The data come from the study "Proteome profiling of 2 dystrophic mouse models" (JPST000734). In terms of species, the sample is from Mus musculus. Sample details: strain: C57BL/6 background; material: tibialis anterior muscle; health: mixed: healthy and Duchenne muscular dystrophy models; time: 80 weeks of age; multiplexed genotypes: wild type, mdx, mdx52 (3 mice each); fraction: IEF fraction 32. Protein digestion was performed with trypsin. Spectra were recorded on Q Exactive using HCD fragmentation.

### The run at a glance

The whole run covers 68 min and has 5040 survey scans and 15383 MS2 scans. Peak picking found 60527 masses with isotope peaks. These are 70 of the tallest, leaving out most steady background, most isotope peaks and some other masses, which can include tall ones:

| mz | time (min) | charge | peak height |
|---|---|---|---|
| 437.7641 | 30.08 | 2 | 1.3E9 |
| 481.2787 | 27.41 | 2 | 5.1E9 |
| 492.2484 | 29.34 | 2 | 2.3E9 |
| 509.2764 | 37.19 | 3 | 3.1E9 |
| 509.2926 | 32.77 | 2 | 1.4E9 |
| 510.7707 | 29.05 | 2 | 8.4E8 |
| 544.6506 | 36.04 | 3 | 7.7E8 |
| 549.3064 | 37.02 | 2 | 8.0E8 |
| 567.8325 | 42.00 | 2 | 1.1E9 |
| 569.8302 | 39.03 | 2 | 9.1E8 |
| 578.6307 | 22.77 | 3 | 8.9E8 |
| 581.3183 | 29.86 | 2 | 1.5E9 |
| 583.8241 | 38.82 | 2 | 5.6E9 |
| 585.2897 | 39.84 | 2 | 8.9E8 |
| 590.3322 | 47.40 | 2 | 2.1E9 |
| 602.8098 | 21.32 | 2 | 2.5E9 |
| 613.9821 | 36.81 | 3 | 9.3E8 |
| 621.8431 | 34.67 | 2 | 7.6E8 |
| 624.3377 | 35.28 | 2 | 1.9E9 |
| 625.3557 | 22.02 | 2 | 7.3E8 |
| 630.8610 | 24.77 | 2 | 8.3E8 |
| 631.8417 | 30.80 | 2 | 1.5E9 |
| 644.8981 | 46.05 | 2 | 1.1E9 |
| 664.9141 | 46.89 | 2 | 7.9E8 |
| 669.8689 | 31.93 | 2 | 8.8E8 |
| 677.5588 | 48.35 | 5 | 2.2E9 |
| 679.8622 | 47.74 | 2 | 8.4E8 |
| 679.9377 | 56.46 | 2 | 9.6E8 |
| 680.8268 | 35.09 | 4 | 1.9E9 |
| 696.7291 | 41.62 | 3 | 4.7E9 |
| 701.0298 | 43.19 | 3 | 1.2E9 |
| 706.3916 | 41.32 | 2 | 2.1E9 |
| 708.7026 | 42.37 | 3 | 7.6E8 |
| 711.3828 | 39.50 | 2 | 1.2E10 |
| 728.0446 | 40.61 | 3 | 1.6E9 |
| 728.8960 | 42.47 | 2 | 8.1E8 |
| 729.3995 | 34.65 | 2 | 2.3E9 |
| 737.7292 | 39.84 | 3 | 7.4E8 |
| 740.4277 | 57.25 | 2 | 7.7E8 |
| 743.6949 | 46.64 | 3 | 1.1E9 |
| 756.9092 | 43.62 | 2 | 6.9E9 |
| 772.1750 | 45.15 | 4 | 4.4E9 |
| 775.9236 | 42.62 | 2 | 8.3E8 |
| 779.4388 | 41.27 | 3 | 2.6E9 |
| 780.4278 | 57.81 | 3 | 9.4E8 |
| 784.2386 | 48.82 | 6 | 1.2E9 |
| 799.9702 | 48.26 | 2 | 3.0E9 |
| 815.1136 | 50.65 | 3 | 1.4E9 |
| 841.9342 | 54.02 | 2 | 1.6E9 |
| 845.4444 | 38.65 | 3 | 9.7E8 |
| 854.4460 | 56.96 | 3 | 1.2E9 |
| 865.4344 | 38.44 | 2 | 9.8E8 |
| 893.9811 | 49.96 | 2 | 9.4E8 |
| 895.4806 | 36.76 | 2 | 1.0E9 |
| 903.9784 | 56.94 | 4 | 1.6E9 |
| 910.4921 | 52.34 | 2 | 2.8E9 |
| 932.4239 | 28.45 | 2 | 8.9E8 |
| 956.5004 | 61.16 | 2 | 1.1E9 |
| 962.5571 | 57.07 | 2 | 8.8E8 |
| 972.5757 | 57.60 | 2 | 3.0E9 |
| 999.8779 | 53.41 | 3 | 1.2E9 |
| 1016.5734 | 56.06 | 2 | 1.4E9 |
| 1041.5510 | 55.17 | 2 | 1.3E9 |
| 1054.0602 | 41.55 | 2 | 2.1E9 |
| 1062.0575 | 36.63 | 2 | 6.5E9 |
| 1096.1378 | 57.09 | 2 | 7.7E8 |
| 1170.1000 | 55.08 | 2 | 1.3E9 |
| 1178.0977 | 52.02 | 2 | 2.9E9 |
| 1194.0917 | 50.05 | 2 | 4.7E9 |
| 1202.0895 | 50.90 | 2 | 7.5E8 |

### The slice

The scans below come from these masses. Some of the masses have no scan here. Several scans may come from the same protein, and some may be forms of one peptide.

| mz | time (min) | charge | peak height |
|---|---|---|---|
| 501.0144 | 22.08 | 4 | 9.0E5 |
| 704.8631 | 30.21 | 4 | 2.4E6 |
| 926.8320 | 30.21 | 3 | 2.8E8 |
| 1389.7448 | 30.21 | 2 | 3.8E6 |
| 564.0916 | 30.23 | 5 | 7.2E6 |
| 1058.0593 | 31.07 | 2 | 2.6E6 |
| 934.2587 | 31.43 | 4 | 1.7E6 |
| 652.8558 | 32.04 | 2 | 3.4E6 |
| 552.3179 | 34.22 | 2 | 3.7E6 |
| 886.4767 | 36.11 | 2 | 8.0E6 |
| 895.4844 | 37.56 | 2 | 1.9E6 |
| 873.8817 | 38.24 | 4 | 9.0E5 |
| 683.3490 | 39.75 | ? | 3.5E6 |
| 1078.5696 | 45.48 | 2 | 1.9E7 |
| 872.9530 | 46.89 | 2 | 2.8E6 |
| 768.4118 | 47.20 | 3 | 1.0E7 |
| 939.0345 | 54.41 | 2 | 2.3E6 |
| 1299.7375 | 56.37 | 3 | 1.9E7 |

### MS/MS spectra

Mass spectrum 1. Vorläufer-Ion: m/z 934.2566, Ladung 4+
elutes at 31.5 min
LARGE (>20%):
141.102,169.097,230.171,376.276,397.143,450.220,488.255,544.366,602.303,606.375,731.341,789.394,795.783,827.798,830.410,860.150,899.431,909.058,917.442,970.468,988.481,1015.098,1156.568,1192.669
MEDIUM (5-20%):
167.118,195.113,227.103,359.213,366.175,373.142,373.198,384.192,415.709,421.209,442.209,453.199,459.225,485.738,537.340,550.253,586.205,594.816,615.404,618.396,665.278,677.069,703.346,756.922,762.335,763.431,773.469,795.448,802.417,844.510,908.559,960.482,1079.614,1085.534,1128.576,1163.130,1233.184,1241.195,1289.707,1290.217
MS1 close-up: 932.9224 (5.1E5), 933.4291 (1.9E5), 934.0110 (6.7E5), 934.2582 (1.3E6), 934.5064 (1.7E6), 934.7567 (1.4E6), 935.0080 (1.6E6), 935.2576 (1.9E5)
Assignment: (+229.16)-EENEVSAPAPPPEEPN(+0.98)K(+229.16)EK(+229.16)EAGTAPAK(+229.16)
Estimated confidence: 98%
Other candidates: nothing close
From: Myosin-binding protein C, slow-type (Mybpc1, Q6P6L5)
Fragment assignments: y1 +K(+229.16) (376.276), y3 +PA (544.366), y4 +A (615.404), y6 +GT (773.469), y7 +A (844.510), y11 2+ (909.058), y11 3+ (606.375), y13 2+ +PN(+0.98) (1015.098), y13 3+ (677.069), y14 2+ +E (1079.614), y16 2+ +PE (1192.669), y16 3+ (795.448), y17 2+ +P (1241.195), y17 3+ (827.798), y18 3+ +P (860.150), b1 +(+229.16)-E (359.213), b2 +E (488.255), b3 +N (602.303), b4 +E (731.341), b5 +V (830.410), b6 +S (917.442), b7 +A (988.481), b8 +P (1085.534), b9 +A (1156.568), b6-H2O (899.431), b7-H2O (970.468), a4 (703.346), a5 (802.417), a7 (960.482), a9 (1128.576), int(AP-CO) (141.102), int(PP-CO) (167.118), int(AP) (169.097), int(PP) (195.113), int(PE) (227.103), int(PPPE) (421.209), int(PPEE) (453.199), int(PPPEE) (550.253), int(PPEEPN(+0.98)) (665.278), tag ion (230.171), y16 3+ 13C (795.783)

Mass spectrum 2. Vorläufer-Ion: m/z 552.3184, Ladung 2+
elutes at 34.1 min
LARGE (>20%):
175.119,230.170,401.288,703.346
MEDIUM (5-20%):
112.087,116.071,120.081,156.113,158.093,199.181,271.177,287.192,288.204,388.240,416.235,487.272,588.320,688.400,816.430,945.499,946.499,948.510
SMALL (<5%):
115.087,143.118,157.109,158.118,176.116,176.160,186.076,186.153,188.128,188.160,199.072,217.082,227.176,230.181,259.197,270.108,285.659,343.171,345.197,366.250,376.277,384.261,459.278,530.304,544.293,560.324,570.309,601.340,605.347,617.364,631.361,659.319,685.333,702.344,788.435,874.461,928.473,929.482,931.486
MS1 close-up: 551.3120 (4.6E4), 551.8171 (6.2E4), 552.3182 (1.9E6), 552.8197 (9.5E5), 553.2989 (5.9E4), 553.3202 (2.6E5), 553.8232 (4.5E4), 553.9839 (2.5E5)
Assignment: (+229.16)-GEATDLLR
Estimated confidence: 99%
Other candidates: nothing close
From: Caveolae-associated protein 1 (Cavin1, O54724)
Fragment assignments: y1 +R (175.119), y2 +L (288.204), y3 +L (401.288), y5 +TD (617.364), y6 +A (688.400), b1 +(+229.16)-G (287.192), b2 +E (416.235), b3 +A (487.272), b4 +T (588.320), b5 +D (703.346), b6 +L (816.430), y1-H2O (157.109), y1-NH3 (158.093), y2-NH3 (271.177), y3-NH3 (384.261), b4-H2O (570.309), b5-H2O (685.333), a1 (259.197), a2 (388.240), a3 (459.278), a4 (560.324), a6 (788.435), int(TD-H2O) (199.072), int(LL-CO) (199.181), int(TD) (217.082), int(LL) (227.176), imm R-NH3 (112.087), tag ion (230.170)

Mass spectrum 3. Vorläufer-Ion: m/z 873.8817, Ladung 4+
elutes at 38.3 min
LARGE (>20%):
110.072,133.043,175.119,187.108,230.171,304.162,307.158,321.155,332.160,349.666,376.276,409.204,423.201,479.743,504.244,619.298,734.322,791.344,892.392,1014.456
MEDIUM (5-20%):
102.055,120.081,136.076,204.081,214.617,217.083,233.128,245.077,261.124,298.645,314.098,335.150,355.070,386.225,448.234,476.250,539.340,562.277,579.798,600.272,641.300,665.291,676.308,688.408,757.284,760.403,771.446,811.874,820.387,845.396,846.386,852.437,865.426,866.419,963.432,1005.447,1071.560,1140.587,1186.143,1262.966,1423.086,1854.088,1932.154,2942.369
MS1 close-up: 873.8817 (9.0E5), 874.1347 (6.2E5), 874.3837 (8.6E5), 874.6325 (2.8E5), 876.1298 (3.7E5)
Assignment: (+229.16)-C(+57.02)NHGFILSHNNDC(+57.02)IDVDEC(+57.02)ATGN(+0.98)GNLC(+57.02)R
Estimated confidence: 99%
Other candidates: nothing close
From: Fibrillin-1 (Fbn1, Q61554)
Fragment assignments: y1 +R (175.119), y2 +C(+57.02) (335.150), y3 +L (448.234), y4 +N (562.277), y5 +G (619.298), y6 +N(+0.98) (734.322), y7 +G (791.344), y8 +T (892.392), y9 +A (963.432), b2 +(+229.16)-C(+57.02)N (504.244), b3 +H (641.300), b3 2+ (321.155), b4 2+ +G (349.666), b5 +F (845.396), b5 2+ (423.201), b6 2+ +I (479.743), b7 +L (1071.560), b8 2+ +S (579.798), b13 3+ (600.272), b15 3+ +ID (676.308), b8-H2O (1140.587), b15-NH3 2+ (1005.447), a2 (476.250), int(DE-CO) (217.083), int(DE) (245.077), imm E (102.055), imm H (110.072), imm F (120.081), imm C(cam) (133.043), tag ion (230.171)

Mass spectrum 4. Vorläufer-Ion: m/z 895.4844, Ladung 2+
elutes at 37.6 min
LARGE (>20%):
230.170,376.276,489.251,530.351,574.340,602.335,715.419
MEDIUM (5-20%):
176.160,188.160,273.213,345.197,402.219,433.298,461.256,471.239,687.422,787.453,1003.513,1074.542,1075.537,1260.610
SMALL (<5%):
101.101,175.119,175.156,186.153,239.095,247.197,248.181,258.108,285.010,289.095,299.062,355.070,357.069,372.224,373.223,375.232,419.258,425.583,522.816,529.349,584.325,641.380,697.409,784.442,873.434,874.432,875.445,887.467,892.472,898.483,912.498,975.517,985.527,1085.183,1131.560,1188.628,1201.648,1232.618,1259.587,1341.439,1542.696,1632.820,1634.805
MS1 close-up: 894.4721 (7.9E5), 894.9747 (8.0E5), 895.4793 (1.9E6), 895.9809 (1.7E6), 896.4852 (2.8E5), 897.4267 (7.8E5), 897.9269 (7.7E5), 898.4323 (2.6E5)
Assignment: (+229.16)-DGSLIC(+57.02)QAGEPGK(+229.16)
Estimated confidence: 99%
Other candidates: nothing close
From: Myomesin 2 (Myom2, Q14BI5)
Fragment assignments: y1 +K(+229.16) (376.276), y2 +G (433.298), y3 +P (530.351), y6 +AGE (787.453), y8 +C(+57.02)Q (1075.537), y9 +I (1188.628), b1 +(+229.16)-D (345.197), b2 +G (402.219), b3 +S (489.251), b4 +L (602.335), b5 +I (715.419), b6 +C(+57.02) (875.445), b7 +Q (1003.513), b8 +A (1074.542), b9 +G (1131.560), b10 +E (1260.610), y4-H2O (641.380), y7-NH3 (898.483), b3-H2O (471.239), b4-H2O (584.325), b5-H2O (697.409), a3 (461.256), a4 (574.340), a5 (687.422), a7 (975.517), a10 (1232.618), int(AGE) (258.108), int(C(+57.02)Q) (289.095), tag ion (230.170)

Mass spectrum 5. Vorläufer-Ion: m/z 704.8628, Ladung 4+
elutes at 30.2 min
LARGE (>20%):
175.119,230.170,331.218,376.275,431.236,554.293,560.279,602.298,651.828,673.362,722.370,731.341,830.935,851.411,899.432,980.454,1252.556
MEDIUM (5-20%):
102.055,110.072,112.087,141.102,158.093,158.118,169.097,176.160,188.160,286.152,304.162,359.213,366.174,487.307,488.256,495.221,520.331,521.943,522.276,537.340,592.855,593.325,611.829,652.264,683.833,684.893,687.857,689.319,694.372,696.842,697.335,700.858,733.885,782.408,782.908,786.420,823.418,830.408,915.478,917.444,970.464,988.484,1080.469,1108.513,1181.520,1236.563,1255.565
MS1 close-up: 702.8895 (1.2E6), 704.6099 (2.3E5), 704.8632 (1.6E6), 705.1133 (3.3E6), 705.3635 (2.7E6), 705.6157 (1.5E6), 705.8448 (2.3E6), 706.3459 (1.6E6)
Relative to scan 1, this peptide measures about 917.58 Da lighter. Recurring here: scan 1's b1, b2, b3, b4, b5, b6, b7 and y1. Moved by the same mass, divided by the ion's charge: scan 1's y16 2+ to 733.885 (y8 2+ here), y17 2+ to 782.408 (y9 2+ here), y17 3+ to 521.943 (y9 3+ here), y18 3+ to 554.293 (y10 3+ here).
Assignment: (+229.16)-EENEVSAPAPPPEEPNK(+229.16)EK(+229.16), carrying a calcium ion in place of two protons (+37.947 Da) at an undetermined site
Estimated confidence: 90%
Other candidates: nothing close
From: Myosin-binding protein C, slow-type (Mybpc1, Q6P6L5)
Fragment assignments: y1 +K(+229.16) (376.275), y5 2+ (537.340), y8 2+ +PE(+37.95)E (733.885), y9 2+ +P (782.408), y9 3+ (521.943), y10 2+ +P (830.935), y10 3+ (554.293), b1 +(+229.16)-E (359.213), b2 +E (488.256), b3 +N (602.298), b4 +E (731.341), b5 +V (830.408), b6 +S (917.444), b7 +A (988.484), y2-H2O (487.307), y6-H2O 2+ (592.855), b6-H2O (899.432), b7-H2O (970.464), a1 (331.218), imm E (102.055), tag ion (230.170), y9 3+ 13C (522.276), y9 2+ 13C (782.908)

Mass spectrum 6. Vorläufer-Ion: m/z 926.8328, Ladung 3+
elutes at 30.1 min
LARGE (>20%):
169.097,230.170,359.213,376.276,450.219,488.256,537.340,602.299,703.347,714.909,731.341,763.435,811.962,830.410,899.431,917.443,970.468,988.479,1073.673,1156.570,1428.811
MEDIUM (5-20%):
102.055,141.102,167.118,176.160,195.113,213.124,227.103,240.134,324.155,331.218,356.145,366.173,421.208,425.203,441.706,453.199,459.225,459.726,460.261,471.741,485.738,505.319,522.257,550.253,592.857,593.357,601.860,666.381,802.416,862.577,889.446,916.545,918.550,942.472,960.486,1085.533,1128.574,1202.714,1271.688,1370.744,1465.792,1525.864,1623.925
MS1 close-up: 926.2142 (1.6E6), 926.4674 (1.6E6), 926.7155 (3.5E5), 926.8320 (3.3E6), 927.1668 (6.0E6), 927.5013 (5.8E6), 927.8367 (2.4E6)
Against scan 5, the neutral mass is about 37.95 Da lighter. The peaks in common include scan 5's b2, b3, b4, b5, b6, b7, y1 and y5 2+. Shifted by that mass, divided by the ion's charge: scan 5's y8 2+ to 714.909, y9 2+ to 763.435, y10 2+ to 811.962.
Assignment: (+229.16)-EENEVSAPAPPPEEPNK(+229.16)EK(+229.16)
Estimated confidence: 99%
Other candidates: nothing close
From: Myosin-binding protein C, slow-type (Mybpc1, Q6P6L5)
Fragment assignments: y1 +K(+229.16) (376.276), y2 +E (505.319), y3 +K(+229.16) (862.577), y5 +PN (1073.673), y5 2+ (537.340), y6 +E (1202.714), y6 2+ (601.860), y7 2+ +E (666.381), y8 +P (1428.811), y8 2+ (714.909), y9 +P (1525.864), y9 2+ (763.435), y10 2+ +P (811.962), b1 +(+229.16)-E (359.213), b2 +E (488.256), b3 +N (602.299), b4 +E (731.341), b5 +V (830.410), b6 +S (917.443), b7 +A (988.479), b8 +P (1085.533), b9 +A (1156.570), y6-H2O 2+ (592.857), b6-H2O (899.431), b7-H2O (970.468), b17-H2O 2+ (1128.574), a1 (331.218), a2 (460.261), a4 (703.347), a5 (802.416), a6 (889.446), a7 (960.486), int(AP-CO) (141.102), int(PP-CO) (167.118), int(AP) (169.097), int(PP) (195.113), int(PE) (227.103), int(APA) (240.134), int(PPE) (324.155), int(PEE) (356.145), int(PPPE) (421.208), int(PPEE) (453.199), int(PPPEE) (550.253), imm E (102.055), tag ion (230.170), y6-H2O 2+ 13C (593.357)

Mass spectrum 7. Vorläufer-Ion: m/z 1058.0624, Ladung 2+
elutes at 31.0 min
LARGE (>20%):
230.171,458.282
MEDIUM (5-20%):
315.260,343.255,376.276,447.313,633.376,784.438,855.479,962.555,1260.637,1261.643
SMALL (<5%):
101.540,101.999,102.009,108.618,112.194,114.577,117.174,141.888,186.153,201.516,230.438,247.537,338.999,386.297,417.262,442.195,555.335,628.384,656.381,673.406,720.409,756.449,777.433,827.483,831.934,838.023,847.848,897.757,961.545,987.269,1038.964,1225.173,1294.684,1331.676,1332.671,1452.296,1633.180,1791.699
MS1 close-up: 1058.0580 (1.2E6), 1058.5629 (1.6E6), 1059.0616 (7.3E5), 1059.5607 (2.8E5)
Assignment: (+229.16)-LDPTQAPSGNQGSGEAK(+229.16)
Estimated confidence: 99%
Other candidates: nothing close
From: Myosin light chain kinase 2, skeletal/cardiac muscle (Mylk2, Q8VCR8)
Fragment assignments: y1 +K(+229.16) (376.276), y2 +A (447.313), y4 +GE (633.376), y5 +S (720.409), y6 +G (777.433), y11 (1260.637), y12 +A (1331.676), b1 +(+229.16)-L (343.255), b2 +D (458.282), b3 +P (555.335), b4 +T (656.381), b5 +Q (784.438), b6 +A (855.479), a1 (315.260), a4 (628.384), a5 (756.449), a6 (827.483), int(DPTQ) (442.195), tag ion (230.171), y11 13C (1261.643), y12 13C (1332.671)

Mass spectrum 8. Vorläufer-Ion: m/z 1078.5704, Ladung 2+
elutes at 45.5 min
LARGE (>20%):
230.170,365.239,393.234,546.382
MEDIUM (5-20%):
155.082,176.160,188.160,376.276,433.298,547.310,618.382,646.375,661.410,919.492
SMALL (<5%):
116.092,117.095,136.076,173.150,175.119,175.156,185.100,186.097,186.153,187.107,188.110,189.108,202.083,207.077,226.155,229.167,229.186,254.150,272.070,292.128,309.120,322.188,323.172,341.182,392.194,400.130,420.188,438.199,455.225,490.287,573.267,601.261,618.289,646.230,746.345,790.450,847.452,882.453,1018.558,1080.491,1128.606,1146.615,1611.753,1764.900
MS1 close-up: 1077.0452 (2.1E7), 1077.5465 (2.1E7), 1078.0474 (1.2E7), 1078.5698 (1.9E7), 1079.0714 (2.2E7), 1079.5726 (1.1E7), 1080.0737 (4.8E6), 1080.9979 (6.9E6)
Assignment: (+229.16)-YPGVSNYQVEEDIGK(+229.16)
Estimated confidence: 99%
Other candidates: nothing close
From: NEDD8-activating enzyme E1 regulatory subunit (Nae1, Q8VBW6)
Fragment assignments: y1 +K(+229.16) (376.276), y2 +G (433.298), y3 +I (546.382), y4 +D (661.410), y5 +E (790.450), y6 +E (919.492), y7 +V (1018.558), y8 +Q (1146.615), y14 2+ (882.453), b1 +(+229.16)-Y (393.234), b2 +P (490.287), b3 +G (547.310), b4 +V (646.375), b6 +SN (847.452), y8-H2O (1128.606), a1 (365.239), a4 (618.382), int(PG) (155.082), int(VS) (187.107), int(SN) (202.083), int(PGV) (254.150), int(YQ) (292.128), int(PGVS) (341.182), int(PGVSN) (455.225), int(PGVSNY) (618.289), imm Y (136.076), tag ion (230.170)

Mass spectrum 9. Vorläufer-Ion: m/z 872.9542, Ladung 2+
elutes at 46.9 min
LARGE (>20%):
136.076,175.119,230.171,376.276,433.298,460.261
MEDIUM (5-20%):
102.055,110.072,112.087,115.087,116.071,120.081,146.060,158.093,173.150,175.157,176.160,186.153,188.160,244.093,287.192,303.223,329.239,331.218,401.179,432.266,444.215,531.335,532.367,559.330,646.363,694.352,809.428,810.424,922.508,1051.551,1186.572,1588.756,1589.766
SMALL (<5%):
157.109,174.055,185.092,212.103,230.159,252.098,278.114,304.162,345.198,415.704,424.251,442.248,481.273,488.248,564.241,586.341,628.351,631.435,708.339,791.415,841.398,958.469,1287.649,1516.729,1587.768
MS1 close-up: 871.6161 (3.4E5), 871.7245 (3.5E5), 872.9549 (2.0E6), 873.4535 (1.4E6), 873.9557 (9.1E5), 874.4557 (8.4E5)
Assignment: (+229.16)-TEVSYLEIYNER
Estimated confidence: 99%
Other candidates: nothing close
From: Kinesin-like protein KIF16B (Kif16b, B1AVY7)
Fragment assignments: y1 +R (175.119), y2 +E (304.162), y5 +IYN (694.352), y9 (1186.572), b1 +(+229.16)-T (331.218), b2 +E (460.261), b3 +V (559.330), b4 +S (646.363), b5 +Y (809.428), b6 +L (922.508), b7 +E (1051.551), y1-H2O (157.109), y1-NH3 (158.093), y3-NH3 (401.179), y4-NH3 (564.241), b2-H2O (442.248), b4-H2O (628.351), b5-H2O (791.415), a1 (303.223), a2 (432.266), a3 (531.335), int(NE) (244.093), int(YN) (278.114), imm E (102.055), imm R-NH3 (112.087), imm Y (136.076), tag ion (230.171)

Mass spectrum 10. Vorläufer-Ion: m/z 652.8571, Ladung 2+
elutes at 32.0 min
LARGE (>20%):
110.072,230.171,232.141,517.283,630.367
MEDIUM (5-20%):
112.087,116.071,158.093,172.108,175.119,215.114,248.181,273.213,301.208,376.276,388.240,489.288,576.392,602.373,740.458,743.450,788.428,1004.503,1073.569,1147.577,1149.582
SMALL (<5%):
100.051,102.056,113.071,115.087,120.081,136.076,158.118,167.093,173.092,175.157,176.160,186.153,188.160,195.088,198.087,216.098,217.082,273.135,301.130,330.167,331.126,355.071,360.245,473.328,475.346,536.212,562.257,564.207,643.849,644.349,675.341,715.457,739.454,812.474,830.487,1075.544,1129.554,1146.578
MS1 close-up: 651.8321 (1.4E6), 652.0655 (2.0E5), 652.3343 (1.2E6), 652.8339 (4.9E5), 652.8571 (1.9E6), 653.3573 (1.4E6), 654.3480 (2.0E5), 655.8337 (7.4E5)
Assignment: (+229.16)-ASELLSQDGR
Estimated confidence: 99%
Other candidates: nothing close
From: Serine/threonine-protein phosphatase 2A 56 kDa regulatory subunit gamma isoform (Ppp2r5c, Q60996)
Fragment assignments: y1 +R (175.119), y2 +G (232.141), y5 +SQD (562.257), y6 +L (675.341), y7 +L (788.428), y9 +SE (1004.503), b1 +(+229.16)-A (301.208), b2 +S (388.240), b3 +E (517.283), b4 +L (630.367), b5 +L (743.450), b6 +S (830.487), b8 +QD (1073.569), y1-NH3 (158.093), y2-NH3 (215.114), b6-H2O (812.474), a1 (273.213), a2 (360.245), a3 (489.288), a4 (602.373), a5 (715.457), parent-H2O 2+ (643.849), int(SQ-H2O) (198.087), int(SQ) (216.098), int(SE) (217.082), int(SEL) (330.167), int(SQD) (331.126), imm E (102.056), imm R-NH3 (112.087), tag ion (230.171), parent-H2O 2+ 13C (644.349)

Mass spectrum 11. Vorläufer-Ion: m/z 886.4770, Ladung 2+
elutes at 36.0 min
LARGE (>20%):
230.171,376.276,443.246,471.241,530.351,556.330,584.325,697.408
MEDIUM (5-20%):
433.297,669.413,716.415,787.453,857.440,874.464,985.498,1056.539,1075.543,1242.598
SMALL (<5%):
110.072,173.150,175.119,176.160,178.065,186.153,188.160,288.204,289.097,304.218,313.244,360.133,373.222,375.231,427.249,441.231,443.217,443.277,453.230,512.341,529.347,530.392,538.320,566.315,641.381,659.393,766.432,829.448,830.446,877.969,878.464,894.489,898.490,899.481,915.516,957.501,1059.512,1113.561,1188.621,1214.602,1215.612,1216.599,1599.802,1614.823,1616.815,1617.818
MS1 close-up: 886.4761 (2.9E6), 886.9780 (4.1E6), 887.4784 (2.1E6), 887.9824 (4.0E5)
Compared with scan 4, the neutral mass is about 18.01 Da lighter. Shared peaks include that scan's y1, y2, y3, y6, y8 and y9. Shifted by that mass: that scan's b3 to 471.241, b4 to 584.325, b5 to 697.408, b6 to 857.440, b7 to 985.498.
Assignment: (+229.16)-D(-18.01)GSLIC(+57.02)QAGEPGK(+229.16)
Estimated confidence: 60%
Other candidates: (+229.16)-DGS(-18.01)LIC(+57.02)QAGEPGK(+229.16) (prob. 30%)
The doubt is over which residue is modified.
From: Myomesin 2 (Myom2, Q14BI5)
Fragment assignments (first sequence): y1 +K(+229.16) (376.276), y2 +G (433.297), y3 +P (530.351), y4 +E (659.393), y5 +G (716.415), y6 +A (787.453), y7 +Q (915.516), y8 +C(+57.02) (1075.543), y9 +I (1188.621), b3 +(+229.16)-D(-18.01)GS (471.241), b4 +L (584.325), b5 +I (697.408), b6 +C(+57.02) (857.440), b7 +Q (985.498), b8 +A (1056.539), b9 +G (1113.561), b10 +E (1242.598), y3-H2O (512.341), y4-H2O (641.381), y7-NH3 (898.490), b3-H2O (453.230), b4-H2O (566.315), a3 (443.246), a4 (556.330), a5 (669.413), a6 (829.448), a7 (957.501), a10 (1214.602), parent-NH3 2+ (877.969), int(C(+57.02)Q) (289.097), int(C(+57.02)QA) (360.133), tag ion (230.171), a6 13C (830.446), a10 13C (1215.612)

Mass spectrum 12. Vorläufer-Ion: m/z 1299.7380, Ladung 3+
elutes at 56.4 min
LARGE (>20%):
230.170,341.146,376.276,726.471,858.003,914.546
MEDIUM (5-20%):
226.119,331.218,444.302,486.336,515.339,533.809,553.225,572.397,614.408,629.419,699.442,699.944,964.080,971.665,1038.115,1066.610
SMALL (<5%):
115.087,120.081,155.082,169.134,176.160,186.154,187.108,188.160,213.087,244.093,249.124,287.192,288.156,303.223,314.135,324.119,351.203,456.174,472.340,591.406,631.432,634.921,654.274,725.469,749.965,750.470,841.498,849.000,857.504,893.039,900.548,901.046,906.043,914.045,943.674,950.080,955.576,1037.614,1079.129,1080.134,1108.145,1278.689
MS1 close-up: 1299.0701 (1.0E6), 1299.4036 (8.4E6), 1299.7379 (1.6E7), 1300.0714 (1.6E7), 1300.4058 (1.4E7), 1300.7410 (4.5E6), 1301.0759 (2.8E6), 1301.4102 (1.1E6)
Assignment: (+229.16)-TLAVK(+229.16)PLSETTDLVFTGVSVTPDPQDPGPVK(+229.16) isolated at M+1
Estimated confidence: 99%
Other candidates: nothing close
From: Myosin light chain kinase 2, skeletal/cardiac muscle (Mylk2, Q8VCR8)
Fragment assignments: y1 +K(+229.16) (376.276), y3 +PV (572.397), y4 +G (629.419), y5 +P (726.471), y6 +D (841.498), y8 +PQ (1066.610), y8 2+ (533.809), y10 +PD (1278.689), b1 +(+229.16)-T (331.218), b2 +L (444.302), b3 +A (515.339), b4 +V (614.408), b5 +K(+229.16) (971.665), b5 2+ (486.336), b7 2+ +PL (591.406), b8 2+ +S (634.921), b9 2+ +E (699.442), b10 2+ +T (749.965), b12 2+ +TD (858.003), b13 2+ +L (914.546), b14 2+ +V (964.080), b15 2+ +F (1037.614), b12-H2O 2+ (849.000), b16-H2O 2+ (1079.129), b17-NH3 2+ (1108.145), a1 (303.223), a5 (943.674), int(PG) (155.082), int(VS) (187.108), int(PD) (213.087), int(PQ) (226.119), int(QD) (244.093), int(FT) (249.124), int(SVT) (288.156), int(TPD) (314.135), int(DPQ) (341.146), int(PGPV) (351.203), int(DPQD) (456.174), int(PDPQD) (553.225), imm F (120.081), tag ion (230.170), b9 2+ 13C (699.944), b10 2+ 13C (750.470), b15 2+ 13C (1038.115)

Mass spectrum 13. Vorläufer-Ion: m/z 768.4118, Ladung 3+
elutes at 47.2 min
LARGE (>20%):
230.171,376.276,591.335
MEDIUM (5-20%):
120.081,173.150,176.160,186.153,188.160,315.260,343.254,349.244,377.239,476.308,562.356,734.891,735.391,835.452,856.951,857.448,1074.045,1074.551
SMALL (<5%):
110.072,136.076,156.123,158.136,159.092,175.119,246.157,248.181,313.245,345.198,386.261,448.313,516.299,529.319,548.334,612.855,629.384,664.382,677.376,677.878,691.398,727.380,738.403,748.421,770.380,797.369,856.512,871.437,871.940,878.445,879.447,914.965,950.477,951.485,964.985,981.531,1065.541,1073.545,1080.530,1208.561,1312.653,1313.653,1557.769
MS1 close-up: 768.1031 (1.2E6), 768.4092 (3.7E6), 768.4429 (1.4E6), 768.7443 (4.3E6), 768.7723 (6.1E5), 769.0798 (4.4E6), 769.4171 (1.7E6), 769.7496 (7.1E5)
Assignment: (+229.16)-FVDFK(+229.16)EEDSGEWK(+229.16)
Estimated confidence: 99%
Other candidates: nothing close
From: Myomesin 2 (Myom2, Q14BI5)
Fragment assignments: y1 +K(+229.16) (376.276), y2 +W (562.356), y3 +E (691.398), y4 +G (748.421), y5 +S (835.452), y6 +D (950.477), y8 +EE (1208.561), y10 2+ +FK(+229.16) (856.951), b1 +(+229.16)-F (377.239), b2 +V (476.308), b3 +D (591.335), b4 +F (738.403), b5 2+ +K(+229.16) (548.334), b6 2+ +E (612.855), b7 2+ +E (677.376), b8 2+ +D (734.891), b11 2+ +SGE (871.437), a1 (349.244), a2 (448.313), imm F (120.081), imm W (159.092), tag ion (230.171), b7 2+ 13C (677.878), b8 2+ 13C (735.391), y10 2+ 13C (857.448), b11 2+ 13C (871.940), y6 13C (951.485)

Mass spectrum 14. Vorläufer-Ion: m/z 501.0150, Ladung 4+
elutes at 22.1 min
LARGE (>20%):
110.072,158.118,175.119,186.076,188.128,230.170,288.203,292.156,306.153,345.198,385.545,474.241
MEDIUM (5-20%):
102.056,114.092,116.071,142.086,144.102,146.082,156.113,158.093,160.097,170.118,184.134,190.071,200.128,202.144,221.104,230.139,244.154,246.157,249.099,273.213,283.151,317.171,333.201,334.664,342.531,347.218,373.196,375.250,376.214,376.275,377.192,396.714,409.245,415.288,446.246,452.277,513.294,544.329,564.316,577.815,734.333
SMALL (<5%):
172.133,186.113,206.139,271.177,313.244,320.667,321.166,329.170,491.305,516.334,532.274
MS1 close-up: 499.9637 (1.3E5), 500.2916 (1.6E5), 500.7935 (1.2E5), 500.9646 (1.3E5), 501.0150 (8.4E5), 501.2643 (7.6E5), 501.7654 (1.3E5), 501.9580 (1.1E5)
Assignment: (+229.16)-DEHGK(+229.16)ELSDEDIR
Estimated confidence: 99%
Other candidates: nothing close
From: Cytochrome P450, family 4, subfamily f, polypeptide 37 (Cyp4f37, Q3V1F1)
Fragment assignments: y1 +R (175.119), y2 +I (288.203), y4 +ED (532.274), y6 +SD (734.333), b1 +(+229.16)-D (345.198), b2 +E (474.241), b3 2+ +H (306.153), b4 2+ +G (334.664), b5 2+ +K(+229.16) (513.294), b5 3+ (342.531), b6 2+ +E (577.815), b6 3+ (385.545), y1-NH3 (158.093), y2-NH3 (271.177), a2 (446.246), int(GK(+229.16)) (415.288), int(GK(+229.16)E) (544.329), imm E (102.056), imm H (110.072), tag ion (230.170)

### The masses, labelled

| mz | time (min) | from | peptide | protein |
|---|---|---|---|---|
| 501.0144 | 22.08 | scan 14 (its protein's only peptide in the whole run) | (+229.16)-DEHGK(+229.16)ELSDEDIR | Cyp4f37 (rests on one peptide) |
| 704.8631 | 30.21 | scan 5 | (+229.16)-EENEVSAPAPPPEEPNK(+229.16)EK(+229.16), carrying a calcium ion in place of two protons (+37.947 Da) at an undetermined site | Mybpc1 |
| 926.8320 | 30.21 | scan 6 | (+229.16)-EENEVSAPAPPPEEPNK(+229.16)EK(+229.16) | Mybpc1 |
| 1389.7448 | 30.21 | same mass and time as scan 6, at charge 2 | (+229.16)-EENEVSAPAPPPEEPNK(+229.16)EK(+229.16) | Mybpc1 |
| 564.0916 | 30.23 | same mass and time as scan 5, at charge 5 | (+229.16)-EENEVSAPAPPPEEPNK(+229.16)EK(+229.16) with a calcium ion in place of two protons (+37.947 Da); the site is not settled | Mybpc1 |
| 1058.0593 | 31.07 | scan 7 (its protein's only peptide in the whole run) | (+229.16)-LDPTQAPSGNQGSGEAK(+229.16) | Mylk2 (rests on one peptide) |
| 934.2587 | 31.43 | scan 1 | (+229.16)-EENEVSAPAPPPEEPN(+0.98)K(+229.16)EK(+229.16)EAGTAPAK(+229.16) | Mybpc1 |
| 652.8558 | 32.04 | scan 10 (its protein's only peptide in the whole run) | (+229.16)-ASELLSQDGR | Ppp2r5c (rests on one peptide) |
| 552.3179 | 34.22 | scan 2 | (+229.16)-GEATDLLR | Cavin1 |
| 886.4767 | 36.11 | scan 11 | (+229.16)-D(-18.01)GSLIC(+57.02)QAGEPGK(+229.16) (site uncertain) | Myom2 |
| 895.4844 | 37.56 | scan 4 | (+229.16)-DGSLIC(+57.02)QAGEPGK(+229.16) | Myom2 |
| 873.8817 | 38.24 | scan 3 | (+229.16)-C(+57.02)NHGFILSHNNDC(+57.02)IDVDEC(+57.02)ATGN(+0.98)GNLC(+57.02)R | Fbn1 |
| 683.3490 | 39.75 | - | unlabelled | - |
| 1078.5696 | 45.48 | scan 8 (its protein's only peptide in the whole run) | (+229.16)-YPGVSNYQVEEDIGK(+229.16) | Nae1 (rests on one peptide) |
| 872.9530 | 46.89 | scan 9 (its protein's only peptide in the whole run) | (+229.16)-TEVSYLEIYNER | Kif16b (rests on one peptide) |
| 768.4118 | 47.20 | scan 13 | (+229.16)-FVDFK(+229.16)EEDSGEWK(+229.16) | Myom2 |
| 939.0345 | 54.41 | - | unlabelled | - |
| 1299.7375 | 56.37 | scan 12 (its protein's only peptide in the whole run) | (+229.16)-TLAVK(+229.16)PLSETTDLVFTGVSVTPDPQDPGPVK(+229.16) isolated at M+1 | Mylk2 (rests on one peptide) |

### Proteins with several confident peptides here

- Scans 1, 5 and 6: 2 peptides of Myosin-binding protein C, slow-type (Mybpc1, Q6P6L5). These scans cover residues 8-34 of its 1124 residues.
- Scans 4, 11 and 13: 2 peptides of Myomesin 2 (Myom2, Q14BI5). These scans cover residues 190-202 and 848-860 of its 1463 residues.
- Scans 7 and 12: 2 peptides of Myosin light chain kinase 2, skeletal/cardiac muscle (Mylk2, Q8VCR8). These scans cover residues 129-145 and 180-210 of its 613 residues.